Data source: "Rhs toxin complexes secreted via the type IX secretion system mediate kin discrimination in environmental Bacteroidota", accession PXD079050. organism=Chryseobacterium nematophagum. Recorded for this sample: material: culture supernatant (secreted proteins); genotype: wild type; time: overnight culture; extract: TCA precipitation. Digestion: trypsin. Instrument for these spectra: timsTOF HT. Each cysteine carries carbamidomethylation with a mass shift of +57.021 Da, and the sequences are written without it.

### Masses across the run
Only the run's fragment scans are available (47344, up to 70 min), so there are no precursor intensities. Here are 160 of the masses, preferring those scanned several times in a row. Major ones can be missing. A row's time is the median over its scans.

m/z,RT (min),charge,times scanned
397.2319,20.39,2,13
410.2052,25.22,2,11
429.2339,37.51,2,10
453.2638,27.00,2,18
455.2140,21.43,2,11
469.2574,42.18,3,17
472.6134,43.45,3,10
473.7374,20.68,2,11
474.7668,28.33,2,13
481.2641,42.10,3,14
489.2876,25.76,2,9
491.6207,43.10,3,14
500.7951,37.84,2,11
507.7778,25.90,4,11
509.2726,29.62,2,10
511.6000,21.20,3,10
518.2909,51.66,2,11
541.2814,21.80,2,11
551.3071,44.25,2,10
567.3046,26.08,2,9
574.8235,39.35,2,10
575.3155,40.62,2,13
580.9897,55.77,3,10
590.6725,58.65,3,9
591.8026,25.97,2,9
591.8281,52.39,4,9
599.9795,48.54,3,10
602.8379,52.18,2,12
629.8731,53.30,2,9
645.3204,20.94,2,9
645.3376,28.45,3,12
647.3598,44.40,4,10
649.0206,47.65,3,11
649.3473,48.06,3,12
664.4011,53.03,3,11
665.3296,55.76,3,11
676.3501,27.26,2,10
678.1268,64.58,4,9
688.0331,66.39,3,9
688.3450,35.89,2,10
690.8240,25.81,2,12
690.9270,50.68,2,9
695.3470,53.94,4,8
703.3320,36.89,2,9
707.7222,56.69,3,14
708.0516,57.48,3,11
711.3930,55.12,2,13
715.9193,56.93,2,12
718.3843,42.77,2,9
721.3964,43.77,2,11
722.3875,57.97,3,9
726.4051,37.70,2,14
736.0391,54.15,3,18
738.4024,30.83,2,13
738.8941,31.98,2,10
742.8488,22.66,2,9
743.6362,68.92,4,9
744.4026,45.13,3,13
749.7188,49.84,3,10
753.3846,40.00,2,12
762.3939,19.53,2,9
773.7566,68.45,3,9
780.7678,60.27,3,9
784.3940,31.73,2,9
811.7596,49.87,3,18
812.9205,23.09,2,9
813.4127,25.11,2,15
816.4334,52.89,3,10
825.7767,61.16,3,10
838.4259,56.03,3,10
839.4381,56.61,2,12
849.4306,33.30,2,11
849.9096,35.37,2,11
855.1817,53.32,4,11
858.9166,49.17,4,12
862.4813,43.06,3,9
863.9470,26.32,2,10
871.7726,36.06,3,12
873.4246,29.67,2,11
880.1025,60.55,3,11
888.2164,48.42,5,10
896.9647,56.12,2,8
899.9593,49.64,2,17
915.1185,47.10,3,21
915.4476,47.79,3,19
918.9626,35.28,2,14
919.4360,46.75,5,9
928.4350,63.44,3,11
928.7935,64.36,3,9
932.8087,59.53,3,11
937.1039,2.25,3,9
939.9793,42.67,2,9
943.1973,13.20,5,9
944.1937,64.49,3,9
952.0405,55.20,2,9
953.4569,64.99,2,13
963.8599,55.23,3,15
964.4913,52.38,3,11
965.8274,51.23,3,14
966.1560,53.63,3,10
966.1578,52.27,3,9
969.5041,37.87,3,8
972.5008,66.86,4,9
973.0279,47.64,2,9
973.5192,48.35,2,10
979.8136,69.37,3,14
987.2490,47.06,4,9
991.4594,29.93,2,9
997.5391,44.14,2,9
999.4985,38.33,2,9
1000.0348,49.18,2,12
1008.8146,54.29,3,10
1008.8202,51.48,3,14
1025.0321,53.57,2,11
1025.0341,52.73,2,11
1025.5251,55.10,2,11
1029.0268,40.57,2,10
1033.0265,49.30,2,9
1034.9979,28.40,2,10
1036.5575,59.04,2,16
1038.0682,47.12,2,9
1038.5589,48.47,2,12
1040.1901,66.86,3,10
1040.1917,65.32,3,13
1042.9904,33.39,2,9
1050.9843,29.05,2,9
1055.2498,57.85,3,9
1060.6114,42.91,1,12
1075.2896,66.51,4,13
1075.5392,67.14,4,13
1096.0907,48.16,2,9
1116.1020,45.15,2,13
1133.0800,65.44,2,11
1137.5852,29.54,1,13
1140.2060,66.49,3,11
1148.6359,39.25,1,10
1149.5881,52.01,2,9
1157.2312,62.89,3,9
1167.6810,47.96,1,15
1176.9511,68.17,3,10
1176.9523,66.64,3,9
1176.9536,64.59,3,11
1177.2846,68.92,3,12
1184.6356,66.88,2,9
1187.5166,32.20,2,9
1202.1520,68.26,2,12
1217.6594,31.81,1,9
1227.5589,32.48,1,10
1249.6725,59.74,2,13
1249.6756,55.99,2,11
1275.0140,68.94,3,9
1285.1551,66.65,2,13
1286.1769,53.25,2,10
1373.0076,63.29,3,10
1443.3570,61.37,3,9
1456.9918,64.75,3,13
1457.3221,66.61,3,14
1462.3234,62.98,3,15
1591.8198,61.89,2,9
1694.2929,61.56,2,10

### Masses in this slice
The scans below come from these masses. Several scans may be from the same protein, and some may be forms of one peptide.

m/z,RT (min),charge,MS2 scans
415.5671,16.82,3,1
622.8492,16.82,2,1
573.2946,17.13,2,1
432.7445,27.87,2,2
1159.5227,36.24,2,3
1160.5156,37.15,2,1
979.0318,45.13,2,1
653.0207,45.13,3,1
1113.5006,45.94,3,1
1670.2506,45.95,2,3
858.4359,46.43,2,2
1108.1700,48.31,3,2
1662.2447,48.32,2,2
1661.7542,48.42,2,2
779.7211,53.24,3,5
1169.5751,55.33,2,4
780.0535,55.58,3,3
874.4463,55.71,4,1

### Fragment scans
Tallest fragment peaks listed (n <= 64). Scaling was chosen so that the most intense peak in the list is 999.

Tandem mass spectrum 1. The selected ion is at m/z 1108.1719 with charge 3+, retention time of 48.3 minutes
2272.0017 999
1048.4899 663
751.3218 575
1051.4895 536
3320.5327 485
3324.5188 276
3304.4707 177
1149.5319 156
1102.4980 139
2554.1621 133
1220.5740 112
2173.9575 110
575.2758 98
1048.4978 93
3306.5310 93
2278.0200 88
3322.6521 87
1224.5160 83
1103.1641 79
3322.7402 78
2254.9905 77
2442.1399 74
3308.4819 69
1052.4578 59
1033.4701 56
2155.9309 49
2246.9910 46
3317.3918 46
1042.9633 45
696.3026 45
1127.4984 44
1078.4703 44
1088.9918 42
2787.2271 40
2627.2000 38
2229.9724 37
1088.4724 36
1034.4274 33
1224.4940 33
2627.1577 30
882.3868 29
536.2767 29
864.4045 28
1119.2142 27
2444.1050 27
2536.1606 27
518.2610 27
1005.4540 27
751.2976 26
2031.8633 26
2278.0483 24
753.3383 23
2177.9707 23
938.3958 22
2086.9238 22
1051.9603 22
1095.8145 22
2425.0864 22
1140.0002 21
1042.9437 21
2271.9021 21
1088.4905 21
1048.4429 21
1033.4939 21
Ions assigned: y6 = 751.3218 | y7 +I = 864.4045 | y9 +PS = 1048.4899 | y10 +T = 1149.5319 | y10++ = 575.2758 | y11 +A = 1220.5740 | y20 = 2272.0017 | y22 +GI = 2442.1399 | y25 +GGA = 2627.2000 | y26 +C = 2787.2271 | b5 = 536.2767 | b6 +C = 696.3026 | b7 +G = 753.3383 | b10 +GAG = 938.3958 | b11 +I = 1051.4895 | b19 = 2031.8633 | b21 +AA = 2173.9575 | y20-NH3 = 2254.9905 | y20-H2O++ = 1127.4984 | y22-NH3 = 2425.0864 | b5-H2O = 518.2610 | b11-H2O = 1033.4701 | b21-H2O = 2155.9309 | b25-H2O = 2554.1621 | precursor-NH3+++ = 1102.4980
Potential peptides:
1. SFTTVCGGAGIPYNQDFESAATPSIPMCTSR (90%)
Protein: a variant or close relative of T9SS C-terminal target domain-containing protein (D1631_13130, A0A3M7THP5)

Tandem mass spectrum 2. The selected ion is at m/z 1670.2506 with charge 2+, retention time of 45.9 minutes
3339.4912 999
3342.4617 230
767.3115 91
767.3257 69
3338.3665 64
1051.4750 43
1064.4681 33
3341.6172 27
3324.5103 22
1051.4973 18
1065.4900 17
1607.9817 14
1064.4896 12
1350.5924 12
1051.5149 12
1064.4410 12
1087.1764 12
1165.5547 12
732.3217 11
Ions assigned: y6 = 767.3115 | y9 +PSI = 1064.4896 | y10 +T = 1165.5547 | b11 = 1051.4973 | y9 13C = 1065.4900
Potential peptides:
1. SFTTVCGGAGIPYNQDFESAATPSIPM[Oxidation]CTSR selected as M+1 (55%)
2. anything else (45%)
Protein: a variant or close relative of T9SS C-terminal target domain-containing protein (D1631_13130, A0A3M7THP5), if the peptide is right

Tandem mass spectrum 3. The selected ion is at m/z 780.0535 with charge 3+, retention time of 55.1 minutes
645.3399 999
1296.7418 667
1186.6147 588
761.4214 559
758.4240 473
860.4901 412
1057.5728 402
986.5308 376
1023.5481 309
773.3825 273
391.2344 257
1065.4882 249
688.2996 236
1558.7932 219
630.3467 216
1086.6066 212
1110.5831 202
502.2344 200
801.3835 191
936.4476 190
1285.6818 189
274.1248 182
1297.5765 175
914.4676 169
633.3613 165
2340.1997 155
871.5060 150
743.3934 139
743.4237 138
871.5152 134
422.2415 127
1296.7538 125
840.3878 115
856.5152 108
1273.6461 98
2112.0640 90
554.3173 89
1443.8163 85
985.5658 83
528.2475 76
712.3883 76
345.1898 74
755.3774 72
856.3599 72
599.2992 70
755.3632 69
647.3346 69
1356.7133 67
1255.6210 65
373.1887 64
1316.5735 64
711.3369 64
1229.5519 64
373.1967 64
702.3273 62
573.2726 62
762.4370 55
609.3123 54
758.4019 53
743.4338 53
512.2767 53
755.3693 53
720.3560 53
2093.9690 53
Ions assigned: y3 +FPK = 391.2344 | y5 +Q[Deamidated]I = 633.3613 | y6 +Q = 761.4214 | y7 +V = 860.4901 | y8 +Y = 1023.5481 | y8++ = 512.2767 | y9 +S = 1110.5831 | y10 +Y = 1273.6461 | b5 = 422.2415 | b8 +STY = 773.3825 | b9 +Y = 936.4476 | b10 +E = 1065.4882 | b8-H2O = 755.3693 | b12-H2O = 1297.5765 | int PVSTYY = 711.3369
Potential peptides:
1. GPAPVSTYYEYSYVQQ[Deamidated]IFPK (95%)
Protein: T9SS C-terminal target domain-containing protein (D1631_13130, A0A3M7THP5)

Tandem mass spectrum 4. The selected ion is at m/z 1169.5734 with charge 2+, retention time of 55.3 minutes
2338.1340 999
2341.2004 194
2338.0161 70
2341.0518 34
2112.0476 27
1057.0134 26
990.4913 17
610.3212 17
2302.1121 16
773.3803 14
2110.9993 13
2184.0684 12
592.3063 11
Ions assigned: y17++ = 1057.0134 | y18 +A = 2184.0684 | b7 = 610.3212 | b8 +Y = 773.3803 | b7-H2O = 592.3063 | precursor = 2338.1340
Potential peptides:
1. GPAPVSTYYEYSYVQQ[Deamidated]IFPK (25%)
2. GPAPVSTYYEYSYVQ[Deamidated]QIFPK (20%)
3. GPAPVSTYYEYSYVQQIFPK selected as M+1 (10%)
4. anything else (45%)
Protein: T9SS C-terminal target domain-containing protein (D1631_13130, A0A3M7THP5), if the peptide is right

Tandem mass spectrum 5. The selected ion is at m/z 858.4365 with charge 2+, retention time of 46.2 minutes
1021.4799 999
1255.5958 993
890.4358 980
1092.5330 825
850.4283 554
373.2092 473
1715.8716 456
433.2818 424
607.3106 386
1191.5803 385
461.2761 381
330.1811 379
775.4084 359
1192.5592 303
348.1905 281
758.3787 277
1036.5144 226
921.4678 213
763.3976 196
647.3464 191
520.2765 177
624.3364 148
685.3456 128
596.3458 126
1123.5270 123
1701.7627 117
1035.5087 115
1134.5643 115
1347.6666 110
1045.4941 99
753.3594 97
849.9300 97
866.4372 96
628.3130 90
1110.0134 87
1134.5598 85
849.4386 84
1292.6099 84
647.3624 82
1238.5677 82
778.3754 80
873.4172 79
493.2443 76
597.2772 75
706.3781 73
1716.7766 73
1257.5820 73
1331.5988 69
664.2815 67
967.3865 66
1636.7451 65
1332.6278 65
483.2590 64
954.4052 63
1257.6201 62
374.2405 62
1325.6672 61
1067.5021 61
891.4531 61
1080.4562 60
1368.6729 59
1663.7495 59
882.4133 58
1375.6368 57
Ions assigned: y3 +PEK = 373.2092 | y4 +F = 520.2765 | y5 +S = 607.3106 | y6 +V = 706.3781 | y7 +G = 763.3976 | y8 +S = 850.4283 | y9 +A = 921.4678 | y10 +N = 1035.5087 | y11 +G = 1092.5330 | y12 +Y = 1255.5958 | y13 +I = 1368.6729 | y14++ +F = 758.3787 | b3 +LSF = 348.1905 | b4 +I = 461.2761 | b5 +Y = 624.3364 | b8 +GNA = 866.4372 | y12-NH3 = 1238.5677 | b3-H2O = 330.1811 | b7-NH3 = 778.3754 | b13-H2O = 1325.6672 | a4 = 433.2818 | a5 = 596.3458 | precursor-H2O++ = 849.4386 | precursor-NH3++ = 849.9300 | precursor = 1715.8716
Potential peptides:
1. LSFIYGNASGVSFPEK (99%)
Protein: T9SS C-terminal target domain-containing protein (D1631_13130, A0A3M7THP5)

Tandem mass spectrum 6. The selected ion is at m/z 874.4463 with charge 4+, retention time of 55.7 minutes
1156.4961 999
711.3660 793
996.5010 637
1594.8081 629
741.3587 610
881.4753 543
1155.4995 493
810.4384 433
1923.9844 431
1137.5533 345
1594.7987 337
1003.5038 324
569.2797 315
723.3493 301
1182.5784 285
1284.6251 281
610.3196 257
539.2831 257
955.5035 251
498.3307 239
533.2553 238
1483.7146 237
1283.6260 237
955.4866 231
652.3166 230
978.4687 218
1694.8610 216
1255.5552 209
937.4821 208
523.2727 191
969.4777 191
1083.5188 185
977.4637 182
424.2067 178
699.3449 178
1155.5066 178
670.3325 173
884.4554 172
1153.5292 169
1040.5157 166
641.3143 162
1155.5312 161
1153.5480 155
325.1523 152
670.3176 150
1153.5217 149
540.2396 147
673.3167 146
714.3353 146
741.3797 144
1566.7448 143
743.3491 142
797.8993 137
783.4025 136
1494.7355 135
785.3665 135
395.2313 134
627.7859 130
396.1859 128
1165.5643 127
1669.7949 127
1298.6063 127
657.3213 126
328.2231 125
Ions assigned: y5 = 539.2831 | y6 +A = 610.3196 | y7 +T = 711.3660 | y8 +V = 810.4384 | y9 +A = 881.4753 | y10 +D = 996.5010 | y11 +W = 1182.5784 | y12 +T = 1283.6260 | y15 +PTI = 1594.8081 | y15++ = 797.8993 | b5 = 569.2797 | b6 +T = 670.3176 | b7 +I = 783.4025 | b8 +T = 884.4554 | b9 +A = 955.4866 | y11-NH3 = 1165.5643 | b6-H2O = 652.3166 | b9-H2O = 937.4821 | b16-H2O = 1494.7355 | y12 13C = 1284.6251
Potential peptides:
1. TIPCPTITAPSASASGVSTTPTITWDAVTAATGYK (90%)
Protein: a variant or close relative of T9SS C-terminal target domain-containing protein (D1631_13130, A0A3M7THP5)

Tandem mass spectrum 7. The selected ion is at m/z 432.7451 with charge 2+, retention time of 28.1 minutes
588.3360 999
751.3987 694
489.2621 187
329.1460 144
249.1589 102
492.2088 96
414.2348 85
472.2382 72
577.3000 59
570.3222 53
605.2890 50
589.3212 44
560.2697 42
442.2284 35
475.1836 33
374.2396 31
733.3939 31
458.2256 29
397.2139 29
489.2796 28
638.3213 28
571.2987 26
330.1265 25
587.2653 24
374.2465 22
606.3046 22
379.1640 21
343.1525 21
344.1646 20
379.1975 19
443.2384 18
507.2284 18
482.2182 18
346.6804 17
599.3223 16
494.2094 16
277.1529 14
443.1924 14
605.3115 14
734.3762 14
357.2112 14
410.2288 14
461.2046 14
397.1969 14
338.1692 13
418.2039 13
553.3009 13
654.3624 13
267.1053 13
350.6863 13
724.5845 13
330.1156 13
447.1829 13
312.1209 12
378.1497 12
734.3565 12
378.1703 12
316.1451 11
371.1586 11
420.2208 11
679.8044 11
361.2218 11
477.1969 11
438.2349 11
Ions assigned: y3 +NIK = 374.2396 | y4 +D = 489.2621 | y5 +V = 588.3360 | y6 +Y = 751.3987 | b2 +LY = 277.1529 | b5 +VDN = 605.2890 | y3-NH3 = 357.2112 | y4-NH3 = 472.2382 | y5-H2O = 570.3222 | y5-NH3 = 571.2987 | y6-H2O = 733.3939 | y6-NH3 = 734.3762 | a2 = 249.1589 | a5 = 577.3000 | int VDN = 329.1460 | int VDNI = 442.2284 | int YVDN = 492.2088
Potential peptides:
1. LYVDNIK (99%)
Protein: T9SS C-terminal target domain-containing protein (D1631_13130, A0A3M7THP5)

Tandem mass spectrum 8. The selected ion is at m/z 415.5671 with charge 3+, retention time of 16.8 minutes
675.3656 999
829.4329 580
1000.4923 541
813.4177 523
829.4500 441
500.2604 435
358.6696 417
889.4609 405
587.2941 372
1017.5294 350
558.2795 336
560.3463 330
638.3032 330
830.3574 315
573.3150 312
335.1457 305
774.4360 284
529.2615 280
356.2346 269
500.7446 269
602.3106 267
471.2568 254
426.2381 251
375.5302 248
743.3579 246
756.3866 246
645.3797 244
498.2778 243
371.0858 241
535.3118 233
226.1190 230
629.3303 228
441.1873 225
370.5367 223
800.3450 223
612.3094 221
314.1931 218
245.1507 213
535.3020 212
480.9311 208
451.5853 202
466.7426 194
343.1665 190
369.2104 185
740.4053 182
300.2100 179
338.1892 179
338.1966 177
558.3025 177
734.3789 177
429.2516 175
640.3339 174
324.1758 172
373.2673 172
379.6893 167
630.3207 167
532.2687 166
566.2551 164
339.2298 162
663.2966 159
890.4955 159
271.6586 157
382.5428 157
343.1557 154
Ions assigned: y4++ = 245.1507 | y5 +A = 560.3463 | y6 +D = 675.3656 | y6++ = 338.1892 | y7 +V = 774.4360 | y8 +D = 889.4609 | y9 +Q = 1017.5294 | y10++ +K = 573.3150 | y10+++ = 382.5428 | b3 +VKQ = 356.2346 | b4 +D = 471.2568 | b7 +VDA = 756.3866 | y9-NH3 = 1000.4923 | y9-H2O++ = 500.2604 | y9-NH3++ = 500.7446
Potential peptides:
1. VKQDVDAKVDK (99%)
Protein: Uncharacterized protein (D1631_03695, A0A3M7TCW2)

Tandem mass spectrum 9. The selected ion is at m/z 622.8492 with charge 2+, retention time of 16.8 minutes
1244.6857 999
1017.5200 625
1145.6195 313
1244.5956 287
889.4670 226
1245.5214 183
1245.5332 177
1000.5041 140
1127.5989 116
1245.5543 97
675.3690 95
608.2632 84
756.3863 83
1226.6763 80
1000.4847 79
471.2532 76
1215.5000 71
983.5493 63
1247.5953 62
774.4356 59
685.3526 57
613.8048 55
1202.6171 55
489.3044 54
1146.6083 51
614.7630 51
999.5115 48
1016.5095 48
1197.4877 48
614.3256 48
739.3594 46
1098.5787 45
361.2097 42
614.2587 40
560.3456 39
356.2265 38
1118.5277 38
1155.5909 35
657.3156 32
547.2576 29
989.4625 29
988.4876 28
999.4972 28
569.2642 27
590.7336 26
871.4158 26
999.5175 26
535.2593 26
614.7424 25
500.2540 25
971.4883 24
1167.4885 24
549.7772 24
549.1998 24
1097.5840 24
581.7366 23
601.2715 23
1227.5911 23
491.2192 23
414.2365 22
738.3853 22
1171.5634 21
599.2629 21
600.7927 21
Same neutral mass as scan 8, at another charge and at about the same time. The peaks in common include that scan's b3, b4, b7, y5, y6, y7, y8 and y9.
Ions assigned: y3 +VDK = 361.2097 | y4 +K = 489.3044 | y5 +A = 560.3456 | y6 +D = 675.3690 | y7 +V = 774.4356 | y8 +D = 889.4670 | y9 +Q = 1017.5200 | y10 +K = 1145.6195 | b3 +VKQ = 356.2265 | b4 +D = 471.2532 | b6 +VD = 685.3526 | b7 +A = 756.3863 | b9 +KV = 983.5493 | b10 +D = 1098.5787 | y9-H2O = 999.5115 | y9-NH3 = 1000.5041 | y9-H2O++ = 500.2540 | y10-H2O = 1127.5989 | b7-H2O = 738.3853 | b7-NH3 = 739.3594 | precursor-NH3++ = 614.3256 | precursor = 1244.6857 | int VDAK = 414.2365
Potential peptides:
1. VKQDVDAKVDK (99%)
Protein: Uncharacterized protein (D1631_03695, A0A3M7TCW2)

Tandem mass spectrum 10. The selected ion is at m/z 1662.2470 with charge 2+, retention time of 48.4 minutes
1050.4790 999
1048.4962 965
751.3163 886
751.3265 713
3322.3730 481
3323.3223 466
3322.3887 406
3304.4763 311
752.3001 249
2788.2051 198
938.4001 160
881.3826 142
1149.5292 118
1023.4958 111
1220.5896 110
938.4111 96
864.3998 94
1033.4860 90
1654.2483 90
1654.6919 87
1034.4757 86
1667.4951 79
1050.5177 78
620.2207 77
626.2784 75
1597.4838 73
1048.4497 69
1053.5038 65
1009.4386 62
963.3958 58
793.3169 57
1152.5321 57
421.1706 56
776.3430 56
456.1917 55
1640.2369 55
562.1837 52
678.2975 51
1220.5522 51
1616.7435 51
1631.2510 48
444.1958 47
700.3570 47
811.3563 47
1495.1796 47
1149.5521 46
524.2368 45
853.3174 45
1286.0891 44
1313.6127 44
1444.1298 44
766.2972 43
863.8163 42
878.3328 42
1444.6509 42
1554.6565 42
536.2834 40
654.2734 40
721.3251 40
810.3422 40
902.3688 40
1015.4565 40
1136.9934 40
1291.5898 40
Relative to scan 1, this peptide measures about 0.99 Da heavier. The peaks in common include scan 1's b10, y6, y7, y9, y10 and y11. Moved by the same mass: scan 1's y26 to 2788.2051.
Ions assigned: y5 = 654.2734 | y6 +P = 751.3265 | y7 +I = 864.3998 | y9 +PS = 1048.4962 | y10 +T = 1149.5292 | y11 +A = 1220.5896 | y12 +A = 1291.5898 | y20++ = 1136.9934 | y24++ = 1286.0891 | y26 +CG = 2788.2051 | y27++ +V = 1444.1298 | b8 = 810.3422 | b9 +A = 881.3826 | b10 +G = 938.4001 | b6-H2O = 678.2975 | b11-H2O = 1033.4860
Potential peptides:
1. SFTTVCGGAGIPYNQ[Deamidated]DFESAATPSIPMCTSR (50%)
2. SFTTVCGGAGIPYN[Deamidated]QDFESAATPSIPMCTSR (30%)
3. anything else (20%)
Positional isomers that this scan does not fully resolve.
Protein: a variant or close relative of T9SS C-terminal target domain-containing protein (D1631_13130, A0A3M7THP5)

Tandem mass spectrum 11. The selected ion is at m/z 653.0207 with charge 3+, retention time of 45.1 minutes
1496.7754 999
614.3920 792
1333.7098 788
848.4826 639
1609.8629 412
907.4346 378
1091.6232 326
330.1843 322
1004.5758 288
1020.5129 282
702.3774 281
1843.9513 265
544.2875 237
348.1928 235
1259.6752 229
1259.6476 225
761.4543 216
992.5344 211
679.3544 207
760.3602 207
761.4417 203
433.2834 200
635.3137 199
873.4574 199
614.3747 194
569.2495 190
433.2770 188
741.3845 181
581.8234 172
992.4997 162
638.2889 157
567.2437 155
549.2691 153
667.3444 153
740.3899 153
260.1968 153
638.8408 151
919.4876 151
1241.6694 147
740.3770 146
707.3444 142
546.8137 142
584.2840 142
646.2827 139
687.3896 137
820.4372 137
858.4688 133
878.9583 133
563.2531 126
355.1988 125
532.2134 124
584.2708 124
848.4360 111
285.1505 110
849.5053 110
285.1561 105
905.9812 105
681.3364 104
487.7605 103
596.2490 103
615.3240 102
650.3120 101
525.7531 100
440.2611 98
Against scan 5, this peptide measures about 241.18 Da heavier. Shared peaks include that scan's b3. Shifted by that mass: that scan's y3 to 614.3920 (y5 here), y4 to 761.4543 (y6 here), y5 to 848.4826 (y7 here), y7 to 1004.5758 (y9 here), y8 to 1091.6232 (y10 here).
Ions assigned: y2 +LK = 260.1968 | y5 +PEK = 614.3920 | y6 +F = 761.4543 | y7 +S = 848.4826 | y9 +GV = 1004.5758 | y10 +S = 1091.6232 | y11++ +A = 581.8234 | y12++ +N = 638.8408 | y13 +G = 1333.7098 | y14 +Y = 1496.7754 | y15 +I = 1609.8629 | y16++ +F = 878.9583 | y17 +S = 1843.9513 | y17+++ = 615.3240 | b3 +LSF = 348.1928 | b17++ = 905.9812 | y12-NH3 = 1259.6752 | y14-NH3++ = 740.3770 | b3-H2O = 330.1843 | b8-H2O = 848.4360 | b10-H2O = 992.4997 | int PEK = 355.1988
Potential peptides:
1. LSFIYGNASGVSFPEKLK (99%)
Protein: T9SS C-terminal target domain-containing protein (D1631_13130, A0A3M7THP5)

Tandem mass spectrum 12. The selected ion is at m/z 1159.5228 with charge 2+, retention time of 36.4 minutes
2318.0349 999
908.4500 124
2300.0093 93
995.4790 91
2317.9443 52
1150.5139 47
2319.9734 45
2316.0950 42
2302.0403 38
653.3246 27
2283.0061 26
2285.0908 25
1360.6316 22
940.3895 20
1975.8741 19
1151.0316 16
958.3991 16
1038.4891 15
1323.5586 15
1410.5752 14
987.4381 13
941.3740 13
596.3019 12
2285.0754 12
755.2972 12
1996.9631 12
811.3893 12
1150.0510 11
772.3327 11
Ions assigned: y5 = 596.3019 | y6 +G = 653.3246 | y8 +GT = 811.3893 | y9 +P = 908.4500 | y10 +S = 995.4790 | y13 +TTY = 1360.6316 | y19 = 1975.8741 | b9 = 958.3991 | b12 +TTY = 1323.5586 | b13 +S = 1410.5752 | b8-NH3 = 755.2972 | b9-H2O = 940.3895 | b9-NH3 = 941.3740 | precursor-H2O++ = 1150.5139 | precursor = 2318.0349
Potential peptides:
1. ENVGSGNNWTTYSPGTGSFNTK (90%)
Protein: a variant or close relative of T9SS C-terminal target domain-containing protein (D1631_13130, A0A3M7THP5)

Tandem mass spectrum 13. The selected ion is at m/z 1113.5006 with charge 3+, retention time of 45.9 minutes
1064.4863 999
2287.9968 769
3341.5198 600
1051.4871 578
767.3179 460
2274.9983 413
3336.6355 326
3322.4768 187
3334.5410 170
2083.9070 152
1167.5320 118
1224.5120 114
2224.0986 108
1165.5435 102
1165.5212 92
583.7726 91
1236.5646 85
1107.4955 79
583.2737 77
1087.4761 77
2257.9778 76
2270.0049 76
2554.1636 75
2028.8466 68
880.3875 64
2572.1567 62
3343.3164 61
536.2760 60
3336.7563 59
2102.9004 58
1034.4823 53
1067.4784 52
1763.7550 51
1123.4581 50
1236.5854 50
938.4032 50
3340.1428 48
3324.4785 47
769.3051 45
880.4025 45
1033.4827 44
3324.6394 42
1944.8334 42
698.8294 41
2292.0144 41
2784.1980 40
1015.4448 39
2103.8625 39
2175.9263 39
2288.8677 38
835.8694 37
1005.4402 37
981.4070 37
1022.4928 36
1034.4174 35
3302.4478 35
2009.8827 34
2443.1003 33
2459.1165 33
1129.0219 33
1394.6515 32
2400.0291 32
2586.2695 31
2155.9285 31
Compared with scan 1, the neutral mass is about 15.99 Da heavier. Shared peaks include that scan's b5, b10 and b11. Shifted by that mass, divided by the ion's charge: scan 1's y6 to 767.3179, y7 to 880.4025, y9 to 1064.4863, y10 to 1165.5435, y10++ to 583.2737.
Ions assigned: y6 = 767.3179 | y7 +I = 880.4025 | y9 +PS = 1064.4863 | y10 +T = 1165.5435 | y10++ = 583.2737 | y11 +A = 1236.5646 | y13 +SA = 1394.6515 | y15++ +FE = 835.8694 | y20 = 2287.9968 | b5 = 536.2760 | b10 = 938.4032 | b11 +I = 1051.4871 | b18 = 1944.8334 | b20 +SA = 2102.9004 | b22 +AT = 2274.9983 | b24 +PS = 2459.1165 | b25 +I = 2572.1567 | y18-H2O = 2009.8827 | y18-H2O++ = 1005.4402 | y19-NH3++ = 1087.4761 | y20-H2O = 2270.0049 | b11-H2O = 1033.4827 | b21-H2O = 2155.9285 | b22-NH3 = 2257.9778 | b25-H2O = 2554.1636 | precursor-H2O+++ = 1107.4955 | y10++ 13C = 583.7726 | b11-H2O 13C = 1034.4823
Potential peptides:
1. SFTTVCGGAGIPYNQDFESAATPSIPM[Oxidation]CTSR (90%)
Protein: a variant or close relative of T9SS C-terminal target domain-containing protein (D1631_13130, A0A3M7THP5)

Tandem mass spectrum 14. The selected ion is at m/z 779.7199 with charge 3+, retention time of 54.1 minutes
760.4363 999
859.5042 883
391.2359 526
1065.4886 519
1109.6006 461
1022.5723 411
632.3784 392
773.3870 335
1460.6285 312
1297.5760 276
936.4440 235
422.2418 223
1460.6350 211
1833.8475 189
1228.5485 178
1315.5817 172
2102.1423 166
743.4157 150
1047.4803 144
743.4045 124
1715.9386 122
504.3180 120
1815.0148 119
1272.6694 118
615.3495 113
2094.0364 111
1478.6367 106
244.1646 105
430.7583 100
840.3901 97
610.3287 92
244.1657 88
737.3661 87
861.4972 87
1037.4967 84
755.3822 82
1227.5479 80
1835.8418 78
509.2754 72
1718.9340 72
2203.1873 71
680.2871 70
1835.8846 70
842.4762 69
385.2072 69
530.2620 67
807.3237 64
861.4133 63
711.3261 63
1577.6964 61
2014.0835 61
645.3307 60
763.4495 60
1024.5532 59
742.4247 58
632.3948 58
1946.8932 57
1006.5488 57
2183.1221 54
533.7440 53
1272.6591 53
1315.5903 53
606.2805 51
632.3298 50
Against scan 3, this peptide measures about 1.00 Da lighter. Shared peaks include that scan's b5, b8, b9, b10 and y3. Moved by the same mass: scan 3's y6 to 760.4363, y7 to 859.5042, y9 to 1109.6006, y10 to 1272.6591.
Ions assigned: y2 +PK = 244.1657 | y3 +F = 391.2359 | y4 +I = 504.3180 | y5 +Q = 632.3784 | y6 +Q = 760.4363 | y7 +V = 859.5042 | y8 +Y = 1022.5723 | y9 +S = 1109.6006 | y10 +Y = 1272.6591 | b5 = 422.2418 | b6 +S = 509.2754 | b7 +T = 610.3287 | b8 +Y = 773.3870 | b9 +Y = 936.4440 | b10 +E = 1065.4886 | b11 +Y = 1228.5485 | b12 +S = 1315.5817 | b13 +Y = 1478.6367 | b14 +V = 1577.6964 | b16 +QQ = 1833.8475 | b17 +I = 1946.8932 | y5-NH3 = 615.3495 | y6-NH3 = 743.4045 | y7-NH3 = 842.4762 | y17-H2O = 2094.0364 | b8-H2O = 755.3822 | b10-H2O = 1047.4803 | b12-H2O = 1297.5760 | b13-H2O = 1460.6350 | a10 = 1037.4967 | int PVST = 385.2072
Potential peptides:
1. GPAPVSTYYEYSYVQQIFPK (99%)
Protein: T9SS C-terminal target domain-containing protein (D1631_13130, A0A3M7THP5)

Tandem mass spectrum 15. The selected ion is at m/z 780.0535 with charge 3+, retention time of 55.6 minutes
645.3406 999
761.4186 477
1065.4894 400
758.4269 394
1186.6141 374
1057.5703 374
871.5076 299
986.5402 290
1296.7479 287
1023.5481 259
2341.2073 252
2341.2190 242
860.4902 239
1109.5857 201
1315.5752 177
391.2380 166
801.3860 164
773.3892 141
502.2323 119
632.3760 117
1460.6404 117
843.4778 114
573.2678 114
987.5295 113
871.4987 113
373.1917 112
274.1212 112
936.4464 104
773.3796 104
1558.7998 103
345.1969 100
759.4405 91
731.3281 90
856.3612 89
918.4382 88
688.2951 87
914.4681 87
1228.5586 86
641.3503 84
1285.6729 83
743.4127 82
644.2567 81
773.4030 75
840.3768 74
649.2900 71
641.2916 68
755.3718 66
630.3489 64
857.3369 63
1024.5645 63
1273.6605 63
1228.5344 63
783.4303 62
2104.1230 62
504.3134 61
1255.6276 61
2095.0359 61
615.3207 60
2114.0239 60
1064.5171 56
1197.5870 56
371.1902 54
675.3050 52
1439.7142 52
The same precursor as scan 3. A modification may sit on another residue here, which would move the fragments between the two sites. Shared peaks include that scan's b8, b9, b10, y3, y6, y7, y8 and y10.
Ions assigned: y3 +FPK = 391.2380 | y4 +I = 504.3134 | y5 +Q = 632.3760 | y6 +Q[Deamidated] = 761.4186 | y7 +V = 860.4902 | y8 +Y = 1023.5481 | y10 +YS = 1273.6605 | b8 = 773.3796 | b9 +Y = 936.4464 | b10 +E = 1065.4894 | b11 +Y = 1228.5586 | b12 +S = 1315.5752 | y7-NH3 = 843.4778 | y10-H2O = 1255.6276 | y17-H2O = 2095.0359 | b8-H2O = 755.3718 | b9-H2O = 918.4382 | b13-H2O = 1460.6404 | int Q[Deamidated]QI = 371.1902
Potential peptides:
1. GPAPVSTYYEYSYVQ[Deamidated]QIFPK (95%)
Protein: T9SS C-terminal target domain-containing protein (D1631_13130, A0A3M7THP5)

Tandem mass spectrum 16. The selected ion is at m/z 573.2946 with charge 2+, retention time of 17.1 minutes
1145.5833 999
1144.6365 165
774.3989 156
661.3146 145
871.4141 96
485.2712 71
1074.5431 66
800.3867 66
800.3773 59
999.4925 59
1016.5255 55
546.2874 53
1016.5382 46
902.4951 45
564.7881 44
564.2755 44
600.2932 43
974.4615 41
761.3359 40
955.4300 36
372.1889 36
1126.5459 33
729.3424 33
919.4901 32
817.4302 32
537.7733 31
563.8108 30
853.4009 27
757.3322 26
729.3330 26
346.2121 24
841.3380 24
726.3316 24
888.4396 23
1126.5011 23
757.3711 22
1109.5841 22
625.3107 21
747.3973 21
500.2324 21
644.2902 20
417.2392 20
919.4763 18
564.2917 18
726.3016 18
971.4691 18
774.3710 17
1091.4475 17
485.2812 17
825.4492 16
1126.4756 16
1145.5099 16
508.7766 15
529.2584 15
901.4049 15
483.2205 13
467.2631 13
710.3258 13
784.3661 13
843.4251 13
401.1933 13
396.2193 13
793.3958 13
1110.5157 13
Ions assigned: y3 +AQK = 346.2121 | y4 +A = 417.2392 | y5 +E = 546.2874 | y6 +D = 661.3146 | y7 +I = 774.3989 | y8 +K = 902.4951 | y10 +GD = 1074.5431 | y10++ = 537.7733 | b4 = 372.1889 | b5 +I = 485.2712 | b6 +D = 600.2932 | b7 +E = 729.3424 | b8 +A = 800.3773 | b9 +A = 871.4141 | y5-NH3 = 529.2584 | y6-NH3 = 644.2902 | y7-NH3 = 757.3711 | b5-H2O = 467.2631 | b9-H2O = 853.4009 | a9 = 843.4251 | precursor-H2O++ = 564.2917 | precursor-NH3++ = 564.7881 | precursor = 1145.5833
Potential peptides:
1. AGDKIDEAAQK (99%)
Protein: Uncharacterized protein (D1631_03695, A0A3M7TCW2)

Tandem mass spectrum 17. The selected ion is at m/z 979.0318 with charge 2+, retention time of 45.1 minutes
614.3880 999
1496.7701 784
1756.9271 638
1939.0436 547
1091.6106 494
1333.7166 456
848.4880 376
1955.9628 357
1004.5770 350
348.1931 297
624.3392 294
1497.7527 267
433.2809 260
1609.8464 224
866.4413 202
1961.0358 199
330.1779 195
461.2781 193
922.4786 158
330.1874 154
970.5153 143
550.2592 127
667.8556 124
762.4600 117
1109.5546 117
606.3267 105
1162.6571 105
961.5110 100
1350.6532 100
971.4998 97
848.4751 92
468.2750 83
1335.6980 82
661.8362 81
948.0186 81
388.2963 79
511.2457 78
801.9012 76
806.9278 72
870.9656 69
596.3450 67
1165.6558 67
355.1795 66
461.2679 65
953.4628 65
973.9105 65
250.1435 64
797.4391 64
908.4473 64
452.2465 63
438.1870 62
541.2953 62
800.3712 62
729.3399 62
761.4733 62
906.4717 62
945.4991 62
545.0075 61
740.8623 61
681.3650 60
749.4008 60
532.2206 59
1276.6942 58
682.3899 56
The same neutral mass as scan 11, in a different charge state and at about the same time. Recurring here: that scan's b3, y5, y7, y9, y10, y13, y14 and y15.
Ions assigned: y3 +KLK = 388.2963 | y5 +PE = 614.3880 | y7 +SF = 848.4880 | y9 +GV = 1004.5770 | y10 +S = 1091.6106 | y11 +A = 1162.6571 | y12 +N = 1276.6942 | y13 +G = 1333.7166 | y14 +Y = 1496.7701 | y15 +I = 1609.8464 | y16 +F = 1756.9271 | y17++ +S = 922.4786 | b3 +LSF = 348.1931 | b4 +I = 461.2781 | b5 +Y = 624.3392 | b6 +G = 681.3650 | b8 +NA = 866.4413 | b9 +S = 953.4628 | b11 +GV = 1109.5546 | b3-H2O = 330.1779 | b5-H2O = 606.3267 | a4 = 433.2809 | a5 = 596.3450 | precursor-NH3++ = 970.5153
Potential peptides:
1. LSFIYGNASGVSFPEKLK (99%)
Protein: T9SS C-terminal target domain-containing protein (D1631_13130, A0A3M7THP5)

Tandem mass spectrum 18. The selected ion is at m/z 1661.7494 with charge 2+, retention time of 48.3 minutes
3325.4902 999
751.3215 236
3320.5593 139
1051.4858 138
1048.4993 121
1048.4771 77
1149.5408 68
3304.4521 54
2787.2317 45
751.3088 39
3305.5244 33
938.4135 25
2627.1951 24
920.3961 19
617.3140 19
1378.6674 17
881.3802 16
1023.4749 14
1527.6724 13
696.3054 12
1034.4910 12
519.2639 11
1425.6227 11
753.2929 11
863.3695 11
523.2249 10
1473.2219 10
The same neutral mass as scan 1, in a different charge state and at about the same time. Shared peaks include scan 1's b6, b10, b11, y6, y9, y10, y25 and y26.
Ions assigned: y4 = 523.2249 | y6 +PM = 751.3215 | y9 +PSI = 1048.4993 | y10 +T = 1149.5408 | y13 +SAA = 1378.6674 | y25 = 2627.1951 | y26 +C = 2787.2317 | b6 = 696.3054 | b9 +GGA = 881.3802 | b10 +G = 938.4135 | b11 +I = 1051.4858 | b14 +PYN = 1425.6227 | b9-H2O = 863.3695 | b10-H2O = 920.3961
Potential peptides:
1. SFTTVCGGAGIPYNQDFESAATPSIPMCTSR (90%)
Protein: a variant or close relative of T9SS C-terminal target domain-containing protein (D1631_13130, A0A3M7THP5)

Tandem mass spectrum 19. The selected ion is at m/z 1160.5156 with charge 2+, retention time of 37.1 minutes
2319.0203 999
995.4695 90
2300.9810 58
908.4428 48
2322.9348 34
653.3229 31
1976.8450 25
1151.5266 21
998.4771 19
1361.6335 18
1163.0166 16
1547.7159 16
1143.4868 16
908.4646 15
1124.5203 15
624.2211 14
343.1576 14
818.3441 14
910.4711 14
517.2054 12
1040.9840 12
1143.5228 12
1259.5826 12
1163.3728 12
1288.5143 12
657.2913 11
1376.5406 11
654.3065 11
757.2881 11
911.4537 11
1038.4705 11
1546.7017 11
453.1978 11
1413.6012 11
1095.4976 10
Ions assigned: y6 = 653.3229 | y9 +PGT = 908.4428 | y10 +S = 995.4695 | y12 +TY = 1259.5826 | y14 +WT = 1546.7017 | y19 = 1976.8450 | y20++ +V = 1038.4705 | y21++ +N = 1095.4976 | b3 +ENV = 343.1576 | b11-H2O = 1143.4868 | y14 13C = 1547.7159
Potential peptides:
1. ENVGSGNN[Deamidated]WTTYSPGTGSFNTK selected as M+1 (90%)
Protein: a variant or close relative of T9SS C-terminal target domain-containing protein (D1631_13130, A0A3M7THP5)

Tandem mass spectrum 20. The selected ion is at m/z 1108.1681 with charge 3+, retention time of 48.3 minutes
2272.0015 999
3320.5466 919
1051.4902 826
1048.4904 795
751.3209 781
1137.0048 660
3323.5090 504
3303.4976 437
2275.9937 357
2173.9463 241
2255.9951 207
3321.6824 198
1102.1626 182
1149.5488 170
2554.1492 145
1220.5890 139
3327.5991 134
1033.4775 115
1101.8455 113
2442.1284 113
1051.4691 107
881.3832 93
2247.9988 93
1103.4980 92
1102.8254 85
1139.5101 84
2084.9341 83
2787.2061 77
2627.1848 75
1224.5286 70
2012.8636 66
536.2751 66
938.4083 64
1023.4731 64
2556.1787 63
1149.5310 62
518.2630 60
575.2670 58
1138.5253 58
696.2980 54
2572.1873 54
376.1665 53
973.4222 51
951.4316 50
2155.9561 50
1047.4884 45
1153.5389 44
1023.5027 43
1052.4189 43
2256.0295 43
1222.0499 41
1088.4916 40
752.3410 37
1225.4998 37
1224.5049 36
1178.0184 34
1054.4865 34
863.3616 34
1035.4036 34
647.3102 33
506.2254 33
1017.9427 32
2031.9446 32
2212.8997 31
The same neutral mass as scan 18, in a different charge state and at about the same time. Recurring here: scan 18's b9, b10, b11, y6, y9, y10, y25 and y26.
Ions assigned: y6 = 751.3209 | y6++ = 376.1665 | y8 +SI = 951.4316 | y9 +P = 1048.4904 | y10 +T = 1149.5310 | y10++ = 575.2670 | y11 +A = 1220.5890 | y20 = 2272.0015 | y22 +GI = 2442.1284 | y25 +GGA = 2627.1848 | y26 +C = 2787.2061 | b5 = 536.2751 | b6 +C = 696.2980 | b9 +GGA = 881.3832 | b10 +G = 938.4083 | b11 +I = 1051.4902 | b21 = 2173.9463 | b25 = 2572.1873 | b5-H2O = 518.2630 | b9-H2O = 863.3616 | b11-H2O = 1033.4775 | b20-H2O = 2084.9341 | b21-H2O = 2155.9561 | b25-H2O = 2554.1492 | precursor-H2O+++ = 1102.1626
Potential peptides:
1. SFTTVCGGAGIPYNQDFESAATPSIPMCTSR (90%)
Protein: a variant or close relative of T9SS C-terminal target domain-containing protein (D1631_13130, A0A3M7THP5)

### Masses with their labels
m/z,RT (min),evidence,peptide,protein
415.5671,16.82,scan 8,VKQDVDAKVDK,Uncharacterized protein (A0A3M7TCW2)
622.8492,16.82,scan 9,VKQDVDAKVDK,Uncharacterized protein (A0A3M7TCW2)
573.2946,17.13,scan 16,AGDKIDEAAQK,Uncharacterized protein (A0A3M7TCW2)
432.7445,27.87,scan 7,LYVDNIK,T9SS C-terminal target domain-containing protein (A0A3M7THP5)
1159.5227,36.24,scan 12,ENVGSGNNWTTYSPGTGSFNTK,a variant or close relative of T9SS C-terminal target domain-containing protein (A0A3M7THP5)
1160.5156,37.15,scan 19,ENVGSGNN[Deamidated]WTTYSPGTGSFNTK selected as M+1,a variant or close relative of T9SS C-terminal target domain-containing protein (A0A3M7THP5)
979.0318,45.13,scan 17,LSFIYGNASGVSFPEKLK,T9SS C-terminal target domain-containing protein (A0A3M7THP5)
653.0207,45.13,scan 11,LSFIYGNASGVSFPEKLK,T9SS C-terminal target domain-containing protein (A0A3M7THP5)
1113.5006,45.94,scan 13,SFTTVCGGAGIPYNQDFESAATPSIPM[Oxidation]CTSR,a variant or close relative of T9SS C-terminal target domain-containing protein (A0A3M7THP5)
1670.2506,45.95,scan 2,SFTTVCGGAGIPYNQDFESAATPSIPM[Oxidation]CTSR selected as M+1 (uncertain),"a variant or close relative of T9SS C-terminal target domain-containing protein (A0A3M7THP5), if the peptide is right"
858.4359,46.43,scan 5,LSFIYGNASGVSFPEK,T9SS C-terminal target domain-containing protein (A0A3M7THP5)
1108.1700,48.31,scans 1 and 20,SFTTVCGGAGIPYNQDFESAATPSIPMCTSR,a variant or close relative of T9SS C-terminal target domain-containing protein (A0A3M7THP5)
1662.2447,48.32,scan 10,SFTTVCGGAGIPYNQ[Deamidated]DFESAATPSIPMCTSR (site uncertain),a variant or close relative of T9SS C-terminal target domain-containing protein (A0A3M7THP5)
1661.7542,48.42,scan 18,SFTTVCGGAGIPYNQDFESAATPSIPMCTSR,a variant or close relative of T9SS C-terminal target domain-containing protein (A0A3M7THP5)
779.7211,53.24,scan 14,GPAPVSTYYEYSYVQQIFPK,T9SS C-terminal target domain-containing protein (A0A3M7THP5)
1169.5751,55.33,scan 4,GPAPVSTYYEYSYVQQ[Deamidated]IFPK (only a guess),"T9SS C-terminal target domain-containing protein (A0A3M7THP5), if the peptide is right"
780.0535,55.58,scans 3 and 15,GPAPVSTYYEYSYVQ[Deamidated]QIFPK,T9SS C-terminal target domain-containing protein (A0A3M7THP5)
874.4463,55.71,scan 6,TIPCPTITAPSASASGVSTTPTITWDAVTAATGYK,a variant or close relative of T9SS C-terminal target domain-containing protein (A0A3M7THP5)

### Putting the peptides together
- Scans 1, 3, 5, 6, 7, 10, 11, 12, 13, 14, 15, 17, 18, 19 and 20: 7 peptides of T9SS C-terminal target domain-containing protein (D1631_13130, A0A3M7THP5) or of its close relatives. Scans 2 and 4 may belong here too.
- Scans 8, 9 and 16: 2 peptides of Uncharacterized protein (D1631_03695, A0A3M7TCW2). These scans cover residues 58-79 of its 126 residues.